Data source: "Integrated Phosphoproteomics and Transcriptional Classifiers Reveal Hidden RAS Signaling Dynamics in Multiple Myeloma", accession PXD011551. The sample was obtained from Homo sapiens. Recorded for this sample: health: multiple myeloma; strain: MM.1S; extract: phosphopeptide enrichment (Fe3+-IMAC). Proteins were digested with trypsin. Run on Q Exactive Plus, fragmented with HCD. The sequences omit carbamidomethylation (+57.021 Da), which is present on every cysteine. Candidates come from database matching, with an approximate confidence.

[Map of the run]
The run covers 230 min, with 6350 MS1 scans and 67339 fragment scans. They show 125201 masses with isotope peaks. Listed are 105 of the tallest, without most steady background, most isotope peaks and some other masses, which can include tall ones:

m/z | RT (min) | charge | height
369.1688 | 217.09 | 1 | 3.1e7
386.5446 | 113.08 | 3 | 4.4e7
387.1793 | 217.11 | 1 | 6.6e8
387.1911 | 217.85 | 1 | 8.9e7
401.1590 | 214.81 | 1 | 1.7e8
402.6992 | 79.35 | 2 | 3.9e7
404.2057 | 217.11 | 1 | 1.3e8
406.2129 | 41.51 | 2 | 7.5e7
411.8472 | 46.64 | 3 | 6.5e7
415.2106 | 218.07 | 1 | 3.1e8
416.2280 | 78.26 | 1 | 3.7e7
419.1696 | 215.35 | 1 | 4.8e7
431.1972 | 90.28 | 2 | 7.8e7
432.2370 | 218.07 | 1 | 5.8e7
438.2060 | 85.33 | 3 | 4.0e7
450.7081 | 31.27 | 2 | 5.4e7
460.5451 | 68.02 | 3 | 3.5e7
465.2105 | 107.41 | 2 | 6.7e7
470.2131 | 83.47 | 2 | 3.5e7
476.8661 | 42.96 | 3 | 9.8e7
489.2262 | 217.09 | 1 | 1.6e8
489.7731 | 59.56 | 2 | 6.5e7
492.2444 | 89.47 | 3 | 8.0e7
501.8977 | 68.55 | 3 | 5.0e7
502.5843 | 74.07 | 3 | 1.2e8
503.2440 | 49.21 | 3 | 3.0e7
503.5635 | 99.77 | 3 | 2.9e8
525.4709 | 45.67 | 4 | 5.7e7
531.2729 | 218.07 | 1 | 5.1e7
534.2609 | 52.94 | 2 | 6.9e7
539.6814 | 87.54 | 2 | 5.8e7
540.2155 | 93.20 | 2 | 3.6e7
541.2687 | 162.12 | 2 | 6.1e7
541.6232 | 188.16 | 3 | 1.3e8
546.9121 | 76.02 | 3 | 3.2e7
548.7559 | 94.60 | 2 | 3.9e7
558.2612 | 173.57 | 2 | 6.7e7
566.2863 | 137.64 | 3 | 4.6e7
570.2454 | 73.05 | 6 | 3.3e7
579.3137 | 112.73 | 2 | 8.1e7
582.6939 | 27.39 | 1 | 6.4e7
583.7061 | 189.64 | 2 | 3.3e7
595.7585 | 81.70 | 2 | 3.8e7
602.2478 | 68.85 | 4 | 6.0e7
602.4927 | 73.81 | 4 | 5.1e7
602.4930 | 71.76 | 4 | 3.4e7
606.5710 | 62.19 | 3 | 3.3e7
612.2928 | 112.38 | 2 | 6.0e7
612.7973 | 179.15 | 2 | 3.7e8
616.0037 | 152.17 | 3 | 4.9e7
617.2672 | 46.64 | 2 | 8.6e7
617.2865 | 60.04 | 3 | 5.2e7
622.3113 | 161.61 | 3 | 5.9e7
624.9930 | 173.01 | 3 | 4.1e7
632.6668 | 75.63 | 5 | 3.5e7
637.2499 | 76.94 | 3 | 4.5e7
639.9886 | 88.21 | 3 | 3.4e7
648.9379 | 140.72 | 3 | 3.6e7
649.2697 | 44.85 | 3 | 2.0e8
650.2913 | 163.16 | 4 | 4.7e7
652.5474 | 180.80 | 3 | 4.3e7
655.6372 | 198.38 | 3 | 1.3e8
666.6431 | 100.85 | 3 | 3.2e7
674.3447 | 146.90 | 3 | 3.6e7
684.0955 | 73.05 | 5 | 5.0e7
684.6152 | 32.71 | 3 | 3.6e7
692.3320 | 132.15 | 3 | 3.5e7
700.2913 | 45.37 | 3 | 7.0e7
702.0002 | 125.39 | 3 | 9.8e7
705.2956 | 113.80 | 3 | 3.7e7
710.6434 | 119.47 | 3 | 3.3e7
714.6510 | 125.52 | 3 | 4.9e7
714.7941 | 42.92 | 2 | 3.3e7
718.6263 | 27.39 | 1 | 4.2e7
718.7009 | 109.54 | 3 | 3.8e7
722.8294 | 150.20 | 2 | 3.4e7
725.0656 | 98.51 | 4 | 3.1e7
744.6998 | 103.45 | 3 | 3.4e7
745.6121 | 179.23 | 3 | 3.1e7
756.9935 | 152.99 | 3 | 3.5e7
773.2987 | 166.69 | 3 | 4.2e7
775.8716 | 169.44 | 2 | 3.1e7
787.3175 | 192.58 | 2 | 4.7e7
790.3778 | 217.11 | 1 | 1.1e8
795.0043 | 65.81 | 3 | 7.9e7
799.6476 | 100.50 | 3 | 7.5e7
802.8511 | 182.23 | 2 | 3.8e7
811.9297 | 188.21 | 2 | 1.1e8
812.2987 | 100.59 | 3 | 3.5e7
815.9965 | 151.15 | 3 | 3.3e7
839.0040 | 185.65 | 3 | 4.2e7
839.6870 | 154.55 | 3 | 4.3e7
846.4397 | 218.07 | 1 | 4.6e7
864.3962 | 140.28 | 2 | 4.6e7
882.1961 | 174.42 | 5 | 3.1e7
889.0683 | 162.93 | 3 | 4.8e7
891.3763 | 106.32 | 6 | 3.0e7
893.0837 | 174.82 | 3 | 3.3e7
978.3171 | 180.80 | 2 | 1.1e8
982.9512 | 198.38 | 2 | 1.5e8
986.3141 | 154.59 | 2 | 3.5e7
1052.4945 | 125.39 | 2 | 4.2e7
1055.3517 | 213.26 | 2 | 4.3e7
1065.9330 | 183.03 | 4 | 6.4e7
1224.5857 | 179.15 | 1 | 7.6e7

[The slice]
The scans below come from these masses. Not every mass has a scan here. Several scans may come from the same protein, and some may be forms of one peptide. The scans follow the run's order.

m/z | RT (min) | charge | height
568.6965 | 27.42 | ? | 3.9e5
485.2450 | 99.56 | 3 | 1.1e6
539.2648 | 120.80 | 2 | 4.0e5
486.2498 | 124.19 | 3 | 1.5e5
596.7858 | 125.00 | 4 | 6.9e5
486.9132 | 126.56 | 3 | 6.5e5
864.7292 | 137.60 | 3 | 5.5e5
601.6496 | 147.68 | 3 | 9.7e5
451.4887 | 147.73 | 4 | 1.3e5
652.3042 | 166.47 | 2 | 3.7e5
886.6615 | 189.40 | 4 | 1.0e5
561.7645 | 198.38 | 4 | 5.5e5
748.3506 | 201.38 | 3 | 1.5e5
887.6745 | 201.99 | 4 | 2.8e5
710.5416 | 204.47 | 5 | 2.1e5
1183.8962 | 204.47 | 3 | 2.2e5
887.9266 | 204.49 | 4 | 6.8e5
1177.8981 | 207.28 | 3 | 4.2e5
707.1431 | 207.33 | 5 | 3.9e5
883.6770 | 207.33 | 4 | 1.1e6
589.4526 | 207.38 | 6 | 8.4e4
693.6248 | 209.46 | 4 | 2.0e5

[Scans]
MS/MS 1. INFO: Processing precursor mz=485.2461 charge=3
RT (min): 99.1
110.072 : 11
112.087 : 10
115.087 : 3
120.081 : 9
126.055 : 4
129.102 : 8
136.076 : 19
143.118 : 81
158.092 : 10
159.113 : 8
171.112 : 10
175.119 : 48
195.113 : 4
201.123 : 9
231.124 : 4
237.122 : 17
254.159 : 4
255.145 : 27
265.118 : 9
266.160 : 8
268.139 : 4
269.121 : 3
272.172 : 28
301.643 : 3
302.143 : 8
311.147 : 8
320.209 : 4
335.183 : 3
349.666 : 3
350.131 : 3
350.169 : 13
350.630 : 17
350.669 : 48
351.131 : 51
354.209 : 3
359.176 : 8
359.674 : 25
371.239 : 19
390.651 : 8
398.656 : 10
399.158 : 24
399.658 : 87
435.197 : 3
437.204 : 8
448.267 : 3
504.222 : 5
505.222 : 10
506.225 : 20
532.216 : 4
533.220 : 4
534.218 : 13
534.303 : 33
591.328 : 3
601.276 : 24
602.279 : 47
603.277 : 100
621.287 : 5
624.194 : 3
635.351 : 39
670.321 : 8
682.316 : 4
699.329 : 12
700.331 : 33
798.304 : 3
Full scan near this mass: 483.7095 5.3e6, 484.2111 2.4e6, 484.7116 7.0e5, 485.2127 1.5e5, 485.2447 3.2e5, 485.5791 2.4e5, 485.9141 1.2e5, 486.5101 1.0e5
Shortlist:
1. KHS[+79.9663]LSSVTYVPR (confidence 55%)
2. KHSLS[+79.9663]SVTYVPR (confidence 25%)
3. KHSLSS[+79.9663]VTYVPR (confidence 15%)
Explained peaks under the best match:
175.12,y1
272.17,y2
371.24,y3
534.30,y4
635.35,y5
266.16,b2
158.09,y1-NH3
254.16,y2-H2O
255.15,y2-NH3
335.18,b3-H3PO4
448.27,b4-H3PO4
110.07,immonium H
112.09,immonium R-NH3
136.08,immonium Y

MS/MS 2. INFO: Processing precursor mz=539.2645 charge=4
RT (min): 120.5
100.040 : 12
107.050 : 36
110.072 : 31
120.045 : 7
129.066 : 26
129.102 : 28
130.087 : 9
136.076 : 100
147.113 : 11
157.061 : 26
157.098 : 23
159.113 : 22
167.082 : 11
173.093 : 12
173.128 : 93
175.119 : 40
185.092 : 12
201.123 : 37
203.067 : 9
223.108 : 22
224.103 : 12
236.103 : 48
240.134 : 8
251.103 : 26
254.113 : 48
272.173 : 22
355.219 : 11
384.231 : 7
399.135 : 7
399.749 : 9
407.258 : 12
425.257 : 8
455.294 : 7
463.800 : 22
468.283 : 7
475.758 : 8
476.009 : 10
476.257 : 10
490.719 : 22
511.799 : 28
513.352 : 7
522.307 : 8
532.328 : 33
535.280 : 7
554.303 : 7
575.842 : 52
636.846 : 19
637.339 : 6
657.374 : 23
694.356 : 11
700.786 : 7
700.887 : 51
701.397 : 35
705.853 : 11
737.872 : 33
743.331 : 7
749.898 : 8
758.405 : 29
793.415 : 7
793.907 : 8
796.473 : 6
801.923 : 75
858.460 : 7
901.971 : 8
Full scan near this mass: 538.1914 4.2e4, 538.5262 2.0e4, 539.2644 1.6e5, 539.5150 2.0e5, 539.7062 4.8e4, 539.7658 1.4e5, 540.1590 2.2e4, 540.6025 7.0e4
Shortlist:
1. SS[+79.9663]PSLSDSYSHLSGRPIRK (confidence 90%)
2. S[+79.9663]SPSLSDSYSHLSGRPIRK (confidence 10%)
Explained peaks under the best match:
147.11,y1
513.35,y4
407.26,y7++
463.80,y8++
532.33,y9++
355.22,y9+++
575.84,y10++
384.23,y10+++
657.37,y11++
700.89,y12++
758.41,y13++
801.92,y14++
858.46,y15++
901.97,y16++
475.76,y17++++
129.10,y1-H2O
130.09,y1-NH3
796.47,y7-NH3
455.29,y8-NH3++
749.90,y13-NH3++
793.42,y14-NH3++
157.06,b2-H3PO4
254.11,b3-H3PO4
743.33,b8-H3PO4
157.10,internal PS-CO
167.08,internal PS-H2O
173.13,internal SL-CO
185.09,internal PS
201.12,internal SL
203.07,internal SD
223.11,internal SY-CO
251.10,internal SY
110.07,immonium H
136.08,immonium Y
476.01,y17++++ isotope
476.26,y17++++ 2nd isotope

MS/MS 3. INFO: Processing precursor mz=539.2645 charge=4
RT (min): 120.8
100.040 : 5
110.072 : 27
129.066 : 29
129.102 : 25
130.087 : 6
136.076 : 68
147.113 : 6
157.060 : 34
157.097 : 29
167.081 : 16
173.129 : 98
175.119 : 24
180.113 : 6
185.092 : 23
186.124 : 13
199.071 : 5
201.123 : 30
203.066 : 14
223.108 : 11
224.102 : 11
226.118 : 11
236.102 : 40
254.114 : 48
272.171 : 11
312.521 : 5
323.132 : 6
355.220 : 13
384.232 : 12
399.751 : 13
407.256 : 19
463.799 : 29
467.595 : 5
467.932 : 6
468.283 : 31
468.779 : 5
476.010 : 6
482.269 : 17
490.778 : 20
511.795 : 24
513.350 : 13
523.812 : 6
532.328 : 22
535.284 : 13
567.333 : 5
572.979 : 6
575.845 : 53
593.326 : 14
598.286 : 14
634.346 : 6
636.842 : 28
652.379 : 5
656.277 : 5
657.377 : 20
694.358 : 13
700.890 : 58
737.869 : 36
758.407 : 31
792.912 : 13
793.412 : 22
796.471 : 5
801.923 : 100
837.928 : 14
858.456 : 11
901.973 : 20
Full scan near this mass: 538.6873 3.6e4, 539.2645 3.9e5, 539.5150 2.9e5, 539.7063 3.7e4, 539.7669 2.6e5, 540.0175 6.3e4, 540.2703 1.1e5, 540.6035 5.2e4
The same precursor as scan 2 and at about the same time. The peaks in common include that scan's y10++, y10+++, y11++, y12++, y13++, y14++, y15++ and y16++.
Shortlist:
1. SS[+79.9663]PSLSDSYSHLSGRPIRK (confidence 90%)
2. S[+79.9663]SPSLSDSYSHLSGRPIRK (confidence 10%)
Explained peaks under the best match:
147.11,y1
513.35,y4
407.26,y7++
463.80,y8++
532.33,y9++
355.22,y9+++
575.85,y10++
384.23,y10+++
657.38,y11++
700.89,y12++
467.60,y12+++
758.41,y13++
801.92,y14++
858.46,y15++
901.97,y16++
129.10,y1-H2O
130.09,y1-NH3
796.47,y7-NH3
523.81,y9-NH3++
567.33,y10-NH3++
792.91,y14-H2O++
793.41,y14-NH3++
157.06,b2-H3PO4
254.11,b3-H3PO4
656.28,b7-H3PO4
157.10,internal PS-CO
167.08,internal PS-H2O
173.13,internal SL-CO
185.09,internal PS
201.12,internal SL
203.07,internal SD
110.07,immonium H
136.08,immonium Y
467.93,y12+++ isotope

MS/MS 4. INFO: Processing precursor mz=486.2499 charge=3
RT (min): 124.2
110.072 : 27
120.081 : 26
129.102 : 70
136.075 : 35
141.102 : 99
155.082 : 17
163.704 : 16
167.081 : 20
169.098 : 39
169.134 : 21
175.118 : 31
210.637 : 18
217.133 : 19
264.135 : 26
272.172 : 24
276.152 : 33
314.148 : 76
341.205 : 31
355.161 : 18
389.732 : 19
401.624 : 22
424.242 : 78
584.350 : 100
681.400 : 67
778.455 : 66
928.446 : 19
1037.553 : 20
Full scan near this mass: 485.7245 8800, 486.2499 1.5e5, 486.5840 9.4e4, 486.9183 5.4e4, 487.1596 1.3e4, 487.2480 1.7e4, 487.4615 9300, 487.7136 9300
Shortlist:
1. VPAPFS[+79.9663]PPPSKPR (confidence 99%)
Explained peaks:
175.12,y1
272.17,y2
584.35,y5
681.40,y6
341.21,y6++
778.46,y7
389.73,y7++
424.24,y8-H3PO4++
169.13,a2
141.10,internal PA-CO
169.10,internal PA
120.08,immonium F

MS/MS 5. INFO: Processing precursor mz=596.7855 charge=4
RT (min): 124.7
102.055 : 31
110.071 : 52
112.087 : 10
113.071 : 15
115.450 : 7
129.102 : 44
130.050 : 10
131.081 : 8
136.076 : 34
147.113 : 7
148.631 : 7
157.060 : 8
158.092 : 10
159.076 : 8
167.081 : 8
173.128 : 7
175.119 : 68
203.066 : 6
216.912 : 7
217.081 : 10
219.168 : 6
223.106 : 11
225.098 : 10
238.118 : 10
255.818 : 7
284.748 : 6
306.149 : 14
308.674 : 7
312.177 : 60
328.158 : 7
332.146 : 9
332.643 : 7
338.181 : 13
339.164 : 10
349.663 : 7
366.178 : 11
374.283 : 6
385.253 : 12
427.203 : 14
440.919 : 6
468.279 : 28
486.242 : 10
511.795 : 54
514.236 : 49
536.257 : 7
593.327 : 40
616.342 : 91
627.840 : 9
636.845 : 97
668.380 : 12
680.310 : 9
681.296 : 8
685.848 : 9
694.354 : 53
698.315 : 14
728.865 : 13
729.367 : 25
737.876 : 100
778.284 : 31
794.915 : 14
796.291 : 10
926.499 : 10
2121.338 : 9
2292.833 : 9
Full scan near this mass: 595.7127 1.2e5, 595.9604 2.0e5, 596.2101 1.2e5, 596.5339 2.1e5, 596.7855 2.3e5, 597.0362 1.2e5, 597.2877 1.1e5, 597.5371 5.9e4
Shortlist:
1. NSRSS[+79.9663]PSLSDSYSHLSGRPIR selected as M+1 (confidence 35%)
2. NSRS[+79.9663]SPSLSDSYSHLSGRPIR selected as M+1 (confidence 35%)
3. NS[+79.9663]RSSPSLSDSYSHLSGRPIR selected as M+1 (confidence 30%)
Explained peaks under the best match:
175.12,y1
385.25,y3
468.28,y8++
511.80,y9++
593.33,y10++
636.85,y11++
694.35,y12++
737.88,y13++
796.29,b7
158.09,y1-NH3
668.38,y6-NH3
627.84,y11-H2O++
685.85,y12-NH3++
728.87,y13-H2O++
729.37,y13-NH3++
427.20,b4-H2O
514.24,b5-H3PO4
306.15,b6-H3PO4++
698.32,b7-H3PO4
778.28,b7-H2O
349.66,b7-H3PO4++
203.07,internal SD
225.10,internal SH
338.18,internal SHL
110.07,immonium H
112.09,immonium R-NH3
136.08,immonium Y

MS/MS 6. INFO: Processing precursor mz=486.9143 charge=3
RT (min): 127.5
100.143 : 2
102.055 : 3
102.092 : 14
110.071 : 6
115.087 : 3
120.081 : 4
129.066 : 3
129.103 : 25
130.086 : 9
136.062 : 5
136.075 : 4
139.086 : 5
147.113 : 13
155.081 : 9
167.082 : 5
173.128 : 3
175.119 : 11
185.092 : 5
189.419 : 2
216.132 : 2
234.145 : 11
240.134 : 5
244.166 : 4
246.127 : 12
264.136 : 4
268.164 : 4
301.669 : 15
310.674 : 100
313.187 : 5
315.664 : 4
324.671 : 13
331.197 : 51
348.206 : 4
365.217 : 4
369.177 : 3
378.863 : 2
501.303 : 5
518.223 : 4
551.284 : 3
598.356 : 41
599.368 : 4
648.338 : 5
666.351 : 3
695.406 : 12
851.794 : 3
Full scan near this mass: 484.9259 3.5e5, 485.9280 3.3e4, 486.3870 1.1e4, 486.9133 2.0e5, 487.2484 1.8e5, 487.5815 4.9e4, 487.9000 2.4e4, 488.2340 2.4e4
Shortlist:
1. EKELS[+79.9663]PPPGLPSK (confidence 99%)
Explained peaks:
147.11,y1
234.15,y2
331.20,y3
501.30,y5
598.36,y6
695.41,y7
348.21,y7++
129.10,y1-H2O
130.09,y1-NH3
216.13,y2-H2O
313.19,y3-H2O
240.13,b2-H2O
369.18,b3-H2O
185.09,b3-H2O++
666.35,b6-H3PO4
102.06,a1
268.16,internal PGL
365.22,internal PPGL

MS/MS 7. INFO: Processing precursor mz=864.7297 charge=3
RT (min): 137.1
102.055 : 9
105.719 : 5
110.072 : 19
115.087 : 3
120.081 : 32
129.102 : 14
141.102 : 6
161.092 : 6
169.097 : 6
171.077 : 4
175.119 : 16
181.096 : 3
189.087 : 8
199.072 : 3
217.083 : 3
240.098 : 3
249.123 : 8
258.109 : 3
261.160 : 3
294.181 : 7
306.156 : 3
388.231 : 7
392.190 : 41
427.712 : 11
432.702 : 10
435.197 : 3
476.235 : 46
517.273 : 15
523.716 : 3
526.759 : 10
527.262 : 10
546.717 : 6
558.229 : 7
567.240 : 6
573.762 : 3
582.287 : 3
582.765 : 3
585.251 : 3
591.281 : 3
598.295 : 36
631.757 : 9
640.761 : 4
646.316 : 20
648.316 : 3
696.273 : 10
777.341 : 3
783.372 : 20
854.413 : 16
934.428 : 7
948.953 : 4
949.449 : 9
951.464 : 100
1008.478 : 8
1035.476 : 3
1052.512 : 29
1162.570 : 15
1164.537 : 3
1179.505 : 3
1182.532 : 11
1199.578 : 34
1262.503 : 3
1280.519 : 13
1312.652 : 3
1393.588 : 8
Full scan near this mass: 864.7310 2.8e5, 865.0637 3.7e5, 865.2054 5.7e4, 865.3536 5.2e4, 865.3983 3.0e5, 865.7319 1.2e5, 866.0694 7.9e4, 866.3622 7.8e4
Shortlist:
1. TSS[+79.9663]PRSPPSSSEIFTPAHEENVR (confidence 40%)
2. TSSPRS[+79.9663]PPSSSEIFTPAHEENVR (confidence 40%)
3. TS[+79.9663]SPRSPPSSSEIFTPAHEENVR (confidence 15%)
Explained peaks under the best match:
175.12,y1
388.23,y3
517.27,y4
646.32,y5
783.37,y6
392.19,y6++
854.41,y7
427.71,y7++
951.46,y8
476.24,y8++
1052.51,y9
526.76,y9++
1199.58,y10
1312.65,y11
948.95,y17++
189.09,b2
696.27,b6
1280.52,b12
640.76,b12++
1393.59,b13
934.43,y8-NH3
1035.48,y9-NH3
171.08,b2-H2O
258.11,b3-H3PO4
598.30,b6-H3PO4
523.72,b10-H2O++
567.24,b11-H2O++
1182.53,b12-H3PO4
1262.50,b12-H2O
631.76,b12-H2O++
648.32,b13-H3PO4++
161.09,a2
141.10,internal PA-CO
169.10,internal PA
199.07,internal SE-H2O
217.08,internal SE
249.12,internal FT
261.16,internal IF
306.16,internal PAH
435.20,internal PAHE
585.25,internal PPSSSE
102.06,immonium E
110.07,immonium H
120.08,immonium F
527.26,y9++ isotope

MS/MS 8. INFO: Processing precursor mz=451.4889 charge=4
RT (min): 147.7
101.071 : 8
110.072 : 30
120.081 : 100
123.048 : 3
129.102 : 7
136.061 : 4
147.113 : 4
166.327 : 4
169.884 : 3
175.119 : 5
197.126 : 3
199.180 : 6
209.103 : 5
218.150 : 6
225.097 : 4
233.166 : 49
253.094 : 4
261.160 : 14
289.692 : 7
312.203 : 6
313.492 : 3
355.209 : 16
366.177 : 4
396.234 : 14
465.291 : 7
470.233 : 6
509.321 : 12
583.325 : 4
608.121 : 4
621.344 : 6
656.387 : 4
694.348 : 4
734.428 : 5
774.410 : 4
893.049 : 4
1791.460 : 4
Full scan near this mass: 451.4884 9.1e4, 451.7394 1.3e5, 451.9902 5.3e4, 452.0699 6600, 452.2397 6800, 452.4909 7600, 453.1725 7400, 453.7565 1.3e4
Shortlist:
1. LFIIRGS[+79.9663]PQQIDHAK (confidence 90%)
Explained peaks:
147.11,y1
218.15,y2
355.21,y3
470.23,y4
583.33,y5
261.16,b2
129.10,y1-H2O
694.35,y6-NH3
233.17,a2
209.10,internal HA
225.10,internal DH-CO
253.09,internal DH
366.18,internal IDH
101.07,immonium Q
110.07,immonium H
120.08,immonium F

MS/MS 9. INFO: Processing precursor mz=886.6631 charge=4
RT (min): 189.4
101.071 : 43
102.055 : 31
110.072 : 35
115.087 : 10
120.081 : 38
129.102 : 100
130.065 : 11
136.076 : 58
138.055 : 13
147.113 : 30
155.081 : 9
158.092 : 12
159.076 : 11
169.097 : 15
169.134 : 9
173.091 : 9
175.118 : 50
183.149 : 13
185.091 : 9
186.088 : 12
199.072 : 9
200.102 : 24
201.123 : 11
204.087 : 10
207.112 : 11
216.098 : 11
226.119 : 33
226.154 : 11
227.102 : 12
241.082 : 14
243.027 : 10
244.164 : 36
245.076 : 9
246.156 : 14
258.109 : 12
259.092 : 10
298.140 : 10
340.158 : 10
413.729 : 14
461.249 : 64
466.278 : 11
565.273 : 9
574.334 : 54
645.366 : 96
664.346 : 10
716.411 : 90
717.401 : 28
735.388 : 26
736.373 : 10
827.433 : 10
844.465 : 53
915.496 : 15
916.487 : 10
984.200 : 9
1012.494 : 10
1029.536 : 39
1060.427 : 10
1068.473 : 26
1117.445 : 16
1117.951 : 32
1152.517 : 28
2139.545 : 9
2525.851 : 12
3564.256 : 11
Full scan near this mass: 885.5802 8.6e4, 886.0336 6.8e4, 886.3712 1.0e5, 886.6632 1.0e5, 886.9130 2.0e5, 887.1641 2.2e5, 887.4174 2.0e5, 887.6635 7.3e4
Shortlist:
1. KIYCVACQELDS[+79.9663]DVDKDNPALNAQAALSQAR (confidence 99%)
Explained peaks:
175.12,y1
246.16,y2
461.25,y4
574.33,y5
645.37,y6
716.41,y7
844.47,y8
915.50,y9
1029.54,y10
565.27,b4
664.35,b5
735.39,b6
1152.52,b9
1060.43,b17++
1117.45,b18++
158.09,y1-NH3
827.43,y8-NH3
413.73,y8-H2O++
1068.47,b18-H3PO4++
169.10,internal PA
186.09,internal NA
200.10,internal AQ
201.12,internal LS
216.10,internal SQ
258.11,internal QE
101.07,immonium Q
102.06,immonium E
136.08,immonium Y
1117.95,b18++ isotope

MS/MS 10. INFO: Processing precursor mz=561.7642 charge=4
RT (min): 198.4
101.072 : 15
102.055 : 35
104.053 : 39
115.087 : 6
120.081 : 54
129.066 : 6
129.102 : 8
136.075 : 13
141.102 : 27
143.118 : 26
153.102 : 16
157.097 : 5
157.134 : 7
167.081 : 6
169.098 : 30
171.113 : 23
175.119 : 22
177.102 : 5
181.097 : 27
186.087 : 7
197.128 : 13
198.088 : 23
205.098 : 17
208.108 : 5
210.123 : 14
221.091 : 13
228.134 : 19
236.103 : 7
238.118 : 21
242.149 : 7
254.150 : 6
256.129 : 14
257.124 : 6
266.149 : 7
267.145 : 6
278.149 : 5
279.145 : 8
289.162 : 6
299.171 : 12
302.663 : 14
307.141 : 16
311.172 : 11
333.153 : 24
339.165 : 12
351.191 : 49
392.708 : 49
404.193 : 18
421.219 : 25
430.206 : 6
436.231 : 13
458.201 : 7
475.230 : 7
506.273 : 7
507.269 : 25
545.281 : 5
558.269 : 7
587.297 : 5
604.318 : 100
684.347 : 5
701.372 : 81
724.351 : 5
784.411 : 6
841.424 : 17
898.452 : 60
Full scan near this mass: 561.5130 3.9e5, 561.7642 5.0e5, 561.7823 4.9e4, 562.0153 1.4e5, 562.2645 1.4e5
Shortlist:
1. FGQAATMEGIGAIGGT[+79.9663]PPAFNR selected as M+1 (confidence 99%)
Explained peaks:
175.12,y1
289.16,y2
436.23,y3
507.27,y4
604.32,y5
302.66,y5++
701.37,y6
351.19,y6++
205.10,b2
333.15,b3
404.19,b4
475.23,b5
587.30,y5-NH3
684.35,y6-NH3
784.41,y7-H3PO4
392.71,y7-H3PO4++
841.42,y8-H3PO4
421.22,y8-H3PO4++
898.45,y9-H3PO4
506.27,y10-H3PO4++
458.20,b5-NH3
558.27,b6-H2O
177.10,a2
129.07,internal GA
141.10,internal PA-CO
143.12,internal GI-CO
169.10,internal PA
171.11,internal GI
186.09,internal GQ
228.13,internal GIG
242.15,internal IGA
257.12,internal GQA
266.15,internal PPA
299.17,internal GIGA
430.21,internal PAFN
101.07,immonium Q
102.06,immonium E
104.05,immonium M
120.08,immonium F

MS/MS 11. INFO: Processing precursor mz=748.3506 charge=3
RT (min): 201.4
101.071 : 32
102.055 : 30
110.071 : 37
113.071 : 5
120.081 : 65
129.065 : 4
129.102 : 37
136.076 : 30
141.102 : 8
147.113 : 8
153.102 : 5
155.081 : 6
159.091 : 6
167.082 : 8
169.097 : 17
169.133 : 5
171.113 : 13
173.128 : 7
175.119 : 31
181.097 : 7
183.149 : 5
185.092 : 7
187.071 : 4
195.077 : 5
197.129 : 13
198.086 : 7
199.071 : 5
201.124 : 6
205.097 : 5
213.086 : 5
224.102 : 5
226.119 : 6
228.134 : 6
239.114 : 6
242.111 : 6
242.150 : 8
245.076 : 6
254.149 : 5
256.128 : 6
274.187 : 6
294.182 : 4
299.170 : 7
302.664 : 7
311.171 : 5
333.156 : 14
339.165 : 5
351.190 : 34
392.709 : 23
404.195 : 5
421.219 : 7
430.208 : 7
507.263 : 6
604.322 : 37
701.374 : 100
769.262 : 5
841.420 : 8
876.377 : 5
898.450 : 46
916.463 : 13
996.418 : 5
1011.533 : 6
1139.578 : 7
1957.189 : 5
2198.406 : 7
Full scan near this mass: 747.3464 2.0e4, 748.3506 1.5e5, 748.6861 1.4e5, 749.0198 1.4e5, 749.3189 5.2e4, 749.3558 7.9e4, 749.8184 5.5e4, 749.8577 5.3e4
Shortlist:
1. FGQAATMEGIGAIGGT[+79.9663]PPAFNR (confidence 99%)
Explained peaks:
175.12,y1
507.26,y4
604.32,y5
302.66,y5++
701.37,y6
351.19,y6++
205.10,b2
333.16,b3
404.20,b4
392.71,y7-H3PO4++
421.22,y8-H3PO4++
898.45,y9-H3PO4
1011.53,y10-H3PO4
129.07,internal GA
141.10,internal PA-CO
169.10,internal PA
171.11,internal GI
187.07,internal EG
228.13,internal GIG
242.15,internal IGA
299.17,internal GIGA
430.21,internal PAFN
101.07,immonium Q
102.06,immonium E
120.08,immonium F

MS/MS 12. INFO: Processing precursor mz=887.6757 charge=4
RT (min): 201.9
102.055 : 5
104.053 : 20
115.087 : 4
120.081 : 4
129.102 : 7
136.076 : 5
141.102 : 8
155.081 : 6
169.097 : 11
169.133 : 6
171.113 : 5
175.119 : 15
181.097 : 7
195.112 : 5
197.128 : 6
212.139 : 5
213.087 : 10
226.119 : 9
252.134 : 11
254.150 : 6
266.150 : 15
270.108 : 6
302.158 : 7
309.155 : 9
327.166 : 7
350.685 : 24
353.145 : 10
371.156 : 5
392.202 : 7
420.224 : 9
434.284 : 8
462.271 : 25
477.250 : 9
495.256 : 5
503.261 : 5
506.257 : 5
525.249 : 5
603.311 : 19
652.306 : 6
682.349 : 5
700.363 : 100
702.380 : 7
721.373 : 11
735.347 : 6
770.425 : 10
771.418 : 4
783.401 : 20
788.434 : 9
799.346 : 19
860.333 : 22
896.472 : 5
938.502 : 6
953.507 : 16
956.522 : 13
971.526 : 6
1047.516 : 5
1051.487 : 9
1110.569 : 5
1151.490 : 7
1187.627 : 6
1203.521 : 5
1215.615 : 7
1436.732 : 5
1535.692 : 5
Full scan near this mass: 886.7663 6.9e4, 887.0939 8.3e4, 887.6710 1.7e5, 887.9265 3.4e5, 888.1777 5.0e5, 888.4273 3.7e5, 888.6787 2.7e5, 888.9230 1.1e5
Shortlist:
1. GAMPPAPVPAGTPAPPGPATMM[+15.9949]PDGTLGLT[+79.9663]PPTTER (confidence 45%)
2. GAMPPAPVPAGTPAPPGPATM[+15.9949]MPDGTLGLT[+79.9663]PPTTER (confidence 40%)
Explained peaks under the best match:
175.12,y1
506.26,y4
603.31,y5
302.16,y5++
700.36,y6
350.69,y6++
1051.49,y9
525.25,b6
721.37,b8
1215.62,b14
682.35,y6-H2O
783.40,y7-H3PO4
392.20,y7-H3PO4++
953.51,y9-H3PO4
1436.73,y14-H3PO4
1187.63,a14
141.10,internal PA-CO
155.08,internal PG
169.10,internal PA
169.13,internal PV-CO
171.11,internal LG
195.11,internal PP
197.13,internal PV
213.09,internal PD
226.12,internal PAG
252.13,internal PPG
266.15,internal PPA
270.11,internal PDG
327.17,internal PAGT
371.16,internal PDGT
420.22,internal PAPPG
462.27,internal PPAPV
495.26,internal PAGTPA
102.06,immonium E
104.05,immonium M

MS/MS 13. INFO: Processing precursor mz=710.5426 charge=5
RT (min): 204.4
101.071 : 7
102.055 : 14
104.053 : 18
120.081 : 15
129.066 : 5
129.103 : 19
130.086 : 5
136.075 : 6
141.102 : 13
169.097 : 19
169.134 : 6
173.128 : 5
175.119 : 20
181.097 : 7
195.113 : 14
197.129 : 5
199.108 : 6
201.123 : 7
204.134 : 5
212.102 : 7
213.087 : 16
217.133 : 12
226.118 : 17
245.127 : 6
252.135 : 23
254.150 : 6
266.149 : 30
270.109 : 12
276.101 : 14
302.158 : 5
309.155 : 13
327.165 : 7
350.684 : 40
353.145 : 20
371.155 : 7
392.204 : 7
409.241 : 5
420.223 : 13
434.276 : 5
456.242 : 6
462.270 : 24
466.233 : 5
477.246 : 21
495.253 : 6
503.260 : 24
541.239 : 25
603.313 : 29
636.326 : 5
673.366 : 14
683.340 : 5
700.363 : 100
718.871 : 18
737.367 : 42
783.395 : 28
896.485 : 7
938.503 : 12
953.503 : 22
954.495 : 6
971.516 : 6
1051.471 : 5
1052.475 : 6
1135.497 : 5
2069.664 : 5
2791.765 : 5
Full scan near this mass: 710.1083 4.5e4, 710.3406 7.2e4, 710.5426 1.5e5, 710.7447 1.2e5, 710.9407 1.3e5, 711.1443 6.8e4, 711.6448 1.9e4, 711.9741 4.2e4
Shortlist:
1. GAM[+15.9949]PPAPVPAGTPAPPGPATMMPDGTLGLT[+79.9663]PPTTER selected as M+1 (confidence 90%)
Explained peaks:
175.12,y1
603.31,y5
302.16,y5++
700.36,y6
350.68,y6++
129.07,b2
276.10,b3
541.24,b6
737.37,b8
683.34,y6-NH3
783.40,y7-H3PO4
392.20,y7-H3PO4++
896.49,y8-H3PO4
953.50,y9-H3PO4
718.87,y14-H3PO4++
212.10,b3-CH4SO
309.16,b4-CH4SO
477.25,b6-CH4SO
673.37,b8-CH4SO
101.07,a2
141.10,internal PA-CO
169.10,internal PA
169.13,internal PV-CO
181.10,internal TP-H2O
195.11,internal PP
197.13,internal PV
199.11,internal TP
213.09,internal PD
226.12,internal PAG
252.14,internal PPG
266.15,internal PPA
270.11,internal PDG
327.17,internal PAGT
371.16,internal PDGT
420.22,internal PAPPG
462.27,internal PPAPV
495.25,internal PAGTPA
102.06,immonium E
104.05,immonium M

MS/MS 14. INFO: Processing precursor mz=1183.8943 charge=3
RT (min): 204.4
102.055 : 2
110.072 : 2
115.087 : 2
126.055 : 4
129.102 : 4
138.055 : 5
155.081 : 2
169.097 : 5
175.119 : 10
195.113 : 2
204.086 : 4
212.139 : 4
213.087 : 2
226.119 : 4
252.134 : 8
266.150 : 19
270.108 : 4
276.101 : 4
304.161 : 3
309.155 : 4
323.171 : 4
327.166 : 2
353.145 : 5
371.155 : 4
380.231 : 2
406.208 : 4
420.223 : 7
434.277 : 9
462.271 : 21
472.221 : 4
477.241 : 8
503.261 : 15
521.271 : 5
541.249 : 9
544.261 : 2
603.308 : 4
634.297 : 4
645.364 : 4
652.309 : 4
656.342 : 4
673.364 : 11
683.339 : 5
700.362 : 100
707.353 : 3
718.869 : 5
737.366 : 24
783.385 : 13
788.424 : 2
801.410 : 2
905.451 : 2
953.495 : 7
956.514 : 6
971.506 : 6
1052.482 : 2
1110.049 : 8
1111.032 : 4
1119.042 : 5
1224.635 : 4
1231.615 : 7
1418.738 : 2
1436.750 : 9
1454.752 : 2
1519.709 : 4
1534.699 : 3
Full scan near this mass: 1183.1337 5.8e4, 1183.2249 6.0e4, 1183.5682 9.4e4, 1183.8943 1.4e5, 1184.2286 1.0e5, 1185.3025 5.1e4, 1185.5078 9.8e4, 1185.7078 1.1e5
Shortlist:
1. GAM[+15.9949]PPAPVPAGTPAPPGPATMMPDGT[+79.9663]LGLTPPTTER selected as M+2 (confidence 85%)
Explained peaks:
175.12,y1
304.16,y2
603.31,y5
700.36,y6
801.41,y7
971.51,y9
1534.70,y14
276.10,b3
541.25,b6
737.37,b8
905.45,b10
1231.62,b14
683.34,y6-NH3
953.50,y9-H2O
1436.75,y14-H3PO4
718.87,y14-H3PO4++
1110.05,y22-H3PO4++
309.16,b4-CH4SO
406.21,b5-CH4SO
673.36,b8-CH4SO
1418.74,b17-CH4SO
155.08,internal PG
169.10,internal PA
195.11,internal PP
213.09,internal PD
226.12,internal PAG
252.13,internal PPG
266.15,internal PPA
270.11,internal PDG
323.17,internal APPG
327.17,internal PAGT
420.22,internal PAPPG
462.27,internal PPAPV
521.27,internal PPGPAT
102.06,immonium E

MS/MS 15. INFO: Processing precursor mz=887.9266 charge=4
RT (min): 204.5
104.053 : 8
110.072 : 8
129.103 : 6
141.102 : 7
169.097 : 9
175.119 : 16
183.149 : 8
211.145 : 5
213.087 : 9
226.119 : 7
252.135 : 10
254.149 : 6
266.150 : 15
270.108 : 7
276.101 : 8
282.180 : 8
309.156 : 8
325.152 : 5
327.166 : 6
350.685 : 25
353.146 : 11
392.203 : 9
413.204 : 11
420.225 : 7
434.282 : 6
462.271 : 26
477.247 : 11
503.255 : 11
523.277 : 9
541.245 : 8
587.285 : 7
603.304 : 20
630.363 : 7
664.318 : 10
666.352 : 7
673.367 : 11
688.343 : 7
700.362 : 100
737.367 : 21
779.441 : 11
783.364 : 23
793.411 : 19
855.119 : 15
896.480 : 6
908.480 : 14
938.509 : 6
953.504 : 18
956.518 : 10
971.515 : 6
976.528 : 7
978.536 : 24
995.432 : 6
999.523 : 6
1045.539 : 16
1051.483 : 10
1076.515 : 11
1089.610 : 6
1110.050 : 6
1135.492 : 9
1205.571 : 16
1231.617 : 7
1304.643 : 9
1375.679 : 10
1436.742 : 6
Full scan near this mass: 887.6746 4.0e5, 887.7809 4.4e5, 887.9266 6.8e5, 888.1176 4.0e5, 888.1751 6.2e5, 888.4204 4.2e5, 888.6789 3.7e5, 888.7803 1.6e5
Shortlist:
1. GAM[+15.9949]PPAPVPAGTPAPPGPATMMPDGTLGLT[+79.9663]PPTTER selected as M+1 (confidence 90%)
Explained peaks:
175.12,y1
603.30,y5
700.36,y6
350.69,y6++
1051.48,y9
276.10,b3
541.25,b6
737.37,b8
1231.62,b14
392.20,y7-H3PO4++
896.48,y8-H3PO4
953.50,y9-H3PO4
1436.74,y14-H3PO4
1110.05,y22-H3PO4++
309.16,b4-CH4SO
477.25,b6-CH4SO
673.37,b8-CH4SO
999.52,b12-CH4SO
226.12,internal PAG
252.14,internal PPG
266.15,internal PPA
270.11,internal PDG
327.17,internal PAGT
420.23,internal PAPPG
462.27,internal PPAPV
104.05,immonium M

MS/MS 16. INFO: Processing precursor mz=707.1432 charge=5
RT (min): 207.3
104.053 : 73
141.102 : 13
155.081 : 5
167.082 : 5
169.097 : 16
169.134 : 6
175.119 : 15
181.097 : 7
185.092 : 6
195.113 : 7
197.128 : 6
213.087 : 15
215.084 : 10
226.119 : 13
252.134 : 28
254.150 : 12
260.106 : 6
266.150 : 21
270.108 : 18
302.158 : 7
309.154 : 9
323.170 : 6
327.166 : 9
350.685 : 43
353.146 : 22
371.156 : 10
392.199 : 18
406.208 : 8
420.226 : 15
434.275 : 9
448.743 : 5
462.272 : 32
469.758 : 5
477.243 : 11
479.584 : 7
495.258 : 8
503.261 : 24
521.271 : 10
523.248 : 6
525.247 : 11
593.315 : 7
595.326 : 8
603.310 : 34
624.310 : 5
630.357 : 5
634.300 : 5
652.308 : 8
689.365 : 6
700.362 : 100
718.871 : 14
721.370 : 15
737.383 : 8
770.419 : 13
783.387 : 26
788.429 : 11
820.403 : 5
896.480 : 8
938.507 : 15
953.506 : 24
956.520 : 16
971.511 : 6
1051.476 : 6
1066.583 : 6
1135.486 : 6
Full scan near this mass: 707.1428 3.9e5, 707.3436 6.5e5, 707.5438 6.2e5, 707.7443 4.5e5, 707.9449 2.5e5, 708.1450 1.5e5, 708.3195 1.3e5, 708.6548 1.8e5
Shortlist:
1. GAMPPAPVPAGTPAPPGPATMMPDGTLGLT[+79.9663]PPTTER (confidence 90%)
Explained peaks:
175.12,y1
603.31,y5
302.16,y5++
700.36,y6
350.69,y6++
1051.48,y9
260.11,b3
525.25,b6
721.37,b8
392.20,y7-H3PO4++
896.48,y8-H3PO4
448.74,y8-H3PO4++
953.51,y9-H3PO4
1066.58,y10-H3PO4
624.31,y11-H2O++
718.87,y14-H3PO4++
141.10,internal PA-CO
155.08,internal PG
169.10,internal PA
169.13,internal PV-CO
185.09,internal PD-CO
195.11,internal PP
197.13,internal PV
213.09,internal PD
226.12,internal PAG
252.13,internal PPG
266.15,internal PPA
270.11,internal PDG
323.17,internal APPG
327.17,internal PAGT
371.16,internal PDGT
420.23,internal PAPPG
462.27,internal PPAPV
495.26,internal PAGTPA
521.27,internal PPGPAT
104.05,immonium M

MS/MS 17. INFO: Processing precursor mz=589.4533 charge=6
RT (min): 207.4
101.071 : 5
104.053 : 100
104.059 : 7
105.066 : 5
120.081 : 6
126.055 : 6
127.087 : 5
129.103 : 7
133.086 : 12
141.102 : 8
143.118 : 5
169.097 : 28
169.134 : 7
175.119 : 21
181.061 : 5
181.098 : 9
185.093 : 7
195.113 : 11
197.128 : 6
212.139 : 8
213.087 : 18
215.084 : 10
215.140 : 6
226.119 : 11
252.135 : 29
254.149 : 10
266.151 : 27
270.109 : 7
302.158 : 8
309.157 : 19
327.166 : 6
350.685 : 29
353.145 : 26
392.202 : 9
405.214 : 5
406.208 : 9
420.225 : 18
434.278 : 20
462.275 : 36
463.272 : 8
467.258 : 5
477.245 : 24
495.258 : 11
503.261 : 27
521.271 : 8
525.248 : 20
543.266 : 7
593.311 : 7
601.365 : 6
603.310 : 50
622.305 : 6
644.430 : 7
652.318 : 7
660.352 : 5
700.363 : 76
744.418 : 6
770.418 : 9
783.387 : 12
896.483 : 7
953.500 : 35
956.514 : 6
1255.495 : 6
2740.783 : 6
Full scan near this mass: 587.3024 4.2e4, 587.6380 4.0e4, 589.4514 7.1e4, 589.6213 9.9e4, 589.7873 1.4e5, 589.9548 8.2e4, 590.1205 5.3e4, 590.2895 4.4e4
The same neutral mass as scan 16, at another charge and at about the same time. Recurring here: scan 16's b6, y1, y5, y5++, y6 and y6++.
Shortlist:
1. GAMPPAPVPAGTPAPPGPATMMPDGTLGLT[+79.9663]PPTTER (confidence 90%)
Explained peaks:
175.12,y1
603.31,y5
302.16,y5++
700.36,y6
350.69,y6++
525.25,b6
622.31,b7
392.20,y7-H3PO4++
896.48,y8-H3PO4
953.50,y9-H3PO4
101.07,a2
141.10,internal PA-CO
169.10,internal PA
169.13,internal PV-CO
185.09,internal PD-CO
195.11,internal PP
197.13,internal PV
213.09,internal PD
215.14,internal TL
226.12,internal PAG
252.14,internal PPG
266.15,internal PPA
270.11,internal PDG
327.17,internal PAGT
420.23,internal PAPPG
462.28,internal PPAPV
495.26,internal PAGTPA
521.27,internal PPGPAT
104.05,immonium M

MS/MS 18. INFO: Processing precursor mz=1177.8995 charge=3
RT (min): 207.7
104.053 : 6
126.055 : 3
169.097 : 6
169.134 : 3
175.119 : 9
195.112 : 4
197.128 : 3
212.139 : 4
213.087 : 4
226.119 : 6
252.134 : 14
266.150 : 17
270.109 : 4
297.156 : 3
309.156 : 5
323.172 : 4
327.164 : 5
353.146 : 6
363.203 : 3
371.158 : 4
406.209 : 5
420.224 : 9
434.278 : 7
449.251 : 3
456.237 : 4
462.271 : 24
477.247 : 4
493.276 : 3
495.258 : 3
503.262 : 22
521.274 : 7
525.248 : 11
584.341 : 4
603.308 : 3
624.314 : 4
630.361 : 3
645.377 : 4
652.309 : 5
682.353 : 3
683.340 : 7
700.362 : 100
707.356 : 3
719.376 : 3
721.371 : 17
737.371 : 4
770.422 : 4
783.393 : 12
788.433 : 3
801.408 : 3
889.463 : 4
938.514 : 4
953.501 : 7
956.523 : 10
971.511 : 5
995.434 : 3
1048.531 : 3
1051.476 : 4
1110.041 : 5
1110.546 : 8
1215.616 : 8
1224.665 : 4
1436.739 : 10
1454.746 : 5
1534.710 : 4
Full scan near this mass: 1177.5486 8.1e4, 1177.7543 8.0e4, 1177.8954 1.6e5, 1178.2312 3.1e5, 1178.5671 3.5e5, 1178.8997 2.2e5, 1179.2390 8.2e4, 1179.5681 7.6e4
The same neutral mass as scan 17, at another charge and at about the same time. The peaks in common include scan 17's b6, y1, y5 and y6.
Shortlist:
1. GAMPPAPVPAGTPAPPGPATMMPDGTLGLT[+79.9663]PPTTER (confidence 55%)
2. GAMPPAPVPAGTPAPPGPATMMPDGT[+79.9663]LGLTPPTTER (confidence 35%)
Explained peaks under the best match:
175.12,y1
603.31,y5
700.36,y6
1051.48,y9
1534.71,y14
525.25,b6
721.37,b8
889.46,b10
1215.62,b14
682.35,y6-H2O
683.34,y6-NH3
783.39,y7-H3PO4
953.50,y9-H3PO4
1224.67,y12-H3PO4
1436.74,y14-H3PO4
1110.04,y22-H3PO4++
169.10,internal PA
169.13,internal PV-CO
195.11,internal PP
197.13,internal PV
213.09,internal PD
226.12,internal PAG
252.13,internal PPG
266.15,internal PPA
270.11,internal PDG
323.17,internal APPG
327.16,internal PAGT
363.20,internal PPAP
371.16,internal PDGT
420.22,internal PAPPG
462.27,internal PPAPV
495.26,internal PAGTPA
521.27,internal PPGPAT
104.05,immonium M
1110.55,y22-H3PO4++ isotope

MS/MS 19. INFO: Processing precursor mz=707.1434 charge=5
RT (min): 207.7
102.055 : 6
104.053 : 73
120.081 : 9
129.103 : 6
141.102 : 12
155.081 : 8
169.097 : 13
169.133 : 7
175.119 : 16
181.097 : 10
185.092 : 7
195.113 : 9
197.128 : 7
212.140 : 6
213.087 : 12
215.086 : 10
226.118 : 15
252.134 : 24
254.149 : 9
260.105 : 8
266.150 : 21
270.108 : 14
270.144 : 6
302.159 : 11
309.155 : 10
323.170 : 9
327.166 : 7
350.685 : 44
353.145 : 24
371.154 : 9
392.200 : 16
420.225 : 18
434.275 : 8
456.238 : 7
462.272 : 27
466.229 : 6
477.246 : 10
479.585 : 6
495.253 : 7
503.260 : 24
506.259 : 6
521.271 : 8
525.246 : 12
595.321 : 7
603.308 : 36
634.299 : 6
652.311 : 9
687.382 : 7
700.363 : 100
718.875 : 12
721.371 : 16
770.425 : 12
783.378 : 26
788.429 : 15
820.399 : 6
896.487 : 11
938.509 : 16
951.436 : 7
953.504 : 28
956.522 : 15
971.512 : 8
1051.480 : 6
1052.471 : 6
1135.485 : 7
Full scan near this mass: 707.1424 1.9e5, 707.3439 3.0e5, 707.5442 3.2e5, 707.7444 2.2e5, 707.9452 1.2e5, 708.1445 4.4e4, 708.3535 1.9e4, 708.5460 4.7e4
Same precursor as scan 16 and at about the same time. The peaks in common include scan 16's b6, b8, y1, y5, y5++, y6, y6++ and y9.
Shortlist:
1. GAMPPAPVPAGTPAPPGPATMMPDGTLGLT[+79.9663]PPTTER (confidence 90%)
Explained peaks:
175.12,y1
506.26,y4
603.31,y5
302.16,y5++
700.36,y6
350.69,y6++
1051.48,y9
260.11,b3
525.25,b6
721.37,b8
392.20,y7-H3PO4++
896.49,y8-H3PO4
953.50,y9-H3PO4
718.88,y14-H3PO4++
141.10,internal PA-CO
155.08,internal PG
169.10,internal PA
169.13,internal PV-CO
185.09,internal PD-CO
195.11,internal PP
197.13,internal PV
213.09,internal PD
226.12,internal PAG
252.13,internal PPG
266.15,internal PPA
270.11,internal PDG
270.14,internal TPA
323.17,internal APPG
327.17,internal PAGT
371.15,internal PDGT
420.23,internal PAPPG
462.27,internal PPAPV
495.25,internal PAGTPA
521.27,internal PPGPAT
102.06,immonium E
104.05,immonium M

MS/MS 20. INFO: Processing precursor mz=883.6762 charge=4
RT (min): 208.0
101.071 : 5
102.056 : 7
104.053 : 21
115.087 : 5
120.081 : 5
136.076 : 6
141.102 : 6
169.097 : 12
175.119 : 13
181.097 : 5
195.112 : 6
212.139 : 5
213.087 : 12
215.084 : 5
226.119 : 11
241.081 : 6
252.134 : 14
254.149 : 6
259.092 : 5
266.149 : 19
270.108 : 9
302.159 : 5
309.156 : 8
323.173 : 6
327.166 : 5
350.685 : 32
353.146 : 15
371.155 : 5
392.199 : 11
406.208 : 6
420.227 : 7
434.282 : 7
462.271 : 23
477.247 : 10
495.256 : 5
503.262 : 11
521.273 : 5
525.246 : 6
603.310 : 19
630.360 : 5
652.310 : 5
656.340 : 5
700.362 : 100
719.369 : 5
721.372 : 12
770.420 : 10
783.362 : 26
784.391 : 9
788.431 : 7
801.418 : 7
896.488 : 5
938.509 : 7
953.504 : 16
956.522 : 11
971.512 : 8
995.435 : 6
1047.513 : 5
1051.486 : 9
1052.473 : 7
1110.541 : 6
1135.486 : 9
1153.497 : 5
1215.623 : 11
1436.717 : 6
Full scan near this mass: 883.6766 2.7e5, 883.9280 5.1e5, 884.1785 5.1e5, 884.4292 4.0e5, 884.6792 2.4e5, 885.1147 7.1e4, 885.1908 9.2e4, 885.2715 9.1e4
Same neutral mass as scan 17, at another charge. The peaks in common include that scan's b6, y1, y5, y5++, y6 and y6++.
Shortlist:
1. GAMPPAPVPAGTPAPPGPATMMPDGTLGLT[+79.9663]PPTTER (confidence 85%)
Explained peaks:
175.12,y1
603.31,y5
302.16,y5++
700.36,y6
350.69,y6++
1051.49,y9
525.25,b6
721.37,b8
1047.51,b12
1215.62,b14
392.20,y7-H3PO4++
896.49,y8-H3PO4
953.50,y9-H3PO4
1436.72,y14-H3PO4
784.39,y15-H3PO4++
101.07,a2
141.10,internal PA-CO
169.10,internal PA
195.11,internal PP
213.09,internal PD
226.12,internal PAG
252.13,internal PPG
266.15,internal PPA
270.11,internal PDG
323.17,internal APPG
327.17,internal PAGT
371.16,internal PDGT
420.23,internal PAPPG
462.27,internal PPAPV
495.26,internal PAGTPA
521.27,internal PPGPAT
102.06,immonium E
104.05,immonium M

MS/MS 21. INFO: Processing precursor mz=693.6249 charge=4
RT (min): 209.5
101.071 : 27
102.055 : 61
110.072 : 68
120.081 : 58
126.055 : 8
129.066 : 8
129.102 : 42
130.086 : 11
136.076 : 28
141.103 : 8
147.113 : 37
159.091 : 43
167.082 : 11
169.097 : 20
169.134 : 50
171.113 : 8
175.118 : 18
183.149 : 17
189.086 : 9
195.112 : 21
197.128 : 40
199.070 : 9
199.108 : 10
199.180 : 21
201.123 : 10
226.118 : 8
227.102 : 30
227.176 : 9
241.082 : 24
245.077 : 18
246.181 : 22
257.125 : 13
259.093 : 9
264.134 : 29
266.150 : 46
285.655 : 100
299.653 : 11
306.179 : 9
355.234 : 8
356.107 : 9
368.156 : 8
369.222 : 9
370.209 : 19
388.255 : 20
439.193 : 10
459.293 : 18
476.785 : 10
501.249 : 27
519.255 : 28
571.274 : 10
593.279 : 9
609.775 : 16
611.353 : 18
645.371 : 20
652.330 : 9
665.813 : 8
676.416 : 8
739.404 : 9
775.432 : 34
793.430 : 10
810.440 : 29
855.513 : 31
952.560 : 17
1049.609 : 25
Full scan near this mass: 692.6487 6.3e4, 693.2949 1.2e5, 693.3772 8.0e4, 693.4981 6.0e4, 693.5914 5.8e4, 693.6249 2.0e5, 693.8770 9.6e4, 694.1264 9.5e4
Shortlist:
1. LLQQQQAVPVPPAPSS[+79.9663]PPPLWAGLAK selected as M+1 (confidence 65%)
2. LLQQQQAVPVPPAPS[+79.9663]SPPPLWAGLAK selected as M+1 (confidence 30%)
Explained peaks under the best match:
147.11,y1
388.26,y4
459.29,y5
645.37,y6
855.51,y8
952.56,y9
476.79,y9++
1049.61,y10
652.33,y12++
227.18,b2
355.23,b3
611.35,b5
739.40,b6
810.44,b7
129.10,y1-H2O
130.09,y1-NH3
201.12,y2-NH3
199.18,a2
266.15,internal PPA
370.21,internal LQQ
101.07,immonium Q
159.09,immonium W

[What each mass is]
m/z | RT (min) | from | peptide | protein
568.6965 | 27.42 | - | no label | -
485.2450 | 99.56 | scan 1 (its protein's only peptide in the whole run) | KHS[+79.9663]LSSVTYVPR (site uncertain) | CYSLTR1 (rests on one peptide)
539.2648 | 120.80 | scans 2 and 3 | SS[+79.9663]PSLSDSYSHLSGRPIRK (site uncertain) | GIGYF1
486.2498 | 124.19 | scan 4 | VPAPFS[+79.9663]PPPSKPR | NHSL3
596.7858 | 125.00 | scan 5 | NSRSS[+79.9663]PSLSDSYSHLSGRPIR selected as M+1 (site uncertain) | GIGYF1
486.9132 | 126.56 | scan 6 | EKELS[+79.9663]PPPGLPSK | KIF21A
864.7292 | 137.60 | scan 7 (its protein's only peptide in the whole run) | TSS[+79.9663]PRSPPSSSEIFTPAHEENVR (site uncertain) | MCRIP1 (rests on one peptide)
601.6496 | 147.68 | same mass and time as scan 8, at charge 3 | LFIIRGS[+79.9663]PQQIDHAK | KHSRP
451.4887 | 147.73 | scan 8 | LFIIRGS[+79.9663]PQQIDHAK | KHSRP
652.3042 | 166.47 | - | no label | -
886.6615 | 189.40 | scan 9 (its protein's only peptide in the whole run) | KIYCVACQELDS[+79.9663]DVDKDNPALNAQAALSQAR | ZNRD2 (rests on one peptide)
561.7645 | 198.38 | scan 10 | FGQAATMEGIGAIGGT[+79.9663]PPAFNR selected as M+1 | NONO
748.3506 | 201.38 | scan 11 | FGQAATMEGIGAIGGT[+79.9663]PPAFNR | NONO
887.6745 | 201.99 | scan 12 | GAMPPAPVPAGTPAPPGPATMM[+15.9949]PDGTLGLT[+79.9663]PPTTER (site uncertain) | NONO
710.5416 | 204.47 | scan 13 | GAM[+15.9949]PPAPVPAGTPAPPGPATMMPDGTLGLT[+79.9663]PPTTER selected as M+1 | NONO
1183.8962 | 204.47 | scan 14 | GAM[+15.9949]PPAPVPAGTPAPPGPATMMPDGT[+79.9663]LGLTPPTTER selected as M+2 | NONO
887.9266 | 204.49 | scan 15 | GAM[+15.9949]PPAPVPAGTPAPPGPATMMPDGTLGLT[+79.9663]PPTTER selected as M+1 | NONO
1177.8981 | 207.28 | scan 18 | GAMPPAPVPAGTPAPPGPATMMPDGTLGLT[+79.9663]PPTTER (site uncertain) | NONO
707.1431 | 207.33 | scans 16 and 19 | GAMPPAPVPAGTPAPPGPATMMPDGTLGLT[+79.9663]PPTTER | NONO
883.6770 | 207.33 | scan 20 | GAMPPAPVPAGTPAPPGPATMMPDGTLGLT[+79.9663]PPTTER | NONO
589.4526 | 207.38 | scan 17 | GAMPPAPVPAGTPAPPGPATMMPDGTLGLT[+79.9663]PPTTER | NONO
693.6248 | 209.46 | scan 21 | LLQQQQAVPVPPAPSS[+79.9663]PPPLWAGLAK selected as M+1 (site uncertain) | GIGYF1

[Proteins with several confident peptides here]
- Scans 2, 3, 5 and 21: 3 peptides of GRB10-interacting GYF protein 1 (GIGYF1, O75420). These scans cover residues 741-766 and 859-880 of its 1035 residues.
- Scans 10, 11, 12, 13, 14, 15, 16, 17, 18, 19 and 20: 2 peptides of Non-POU domain-containing octamer-binding protein (NONO, Q15233). These scans cover residues 399-456 of its 471 residues.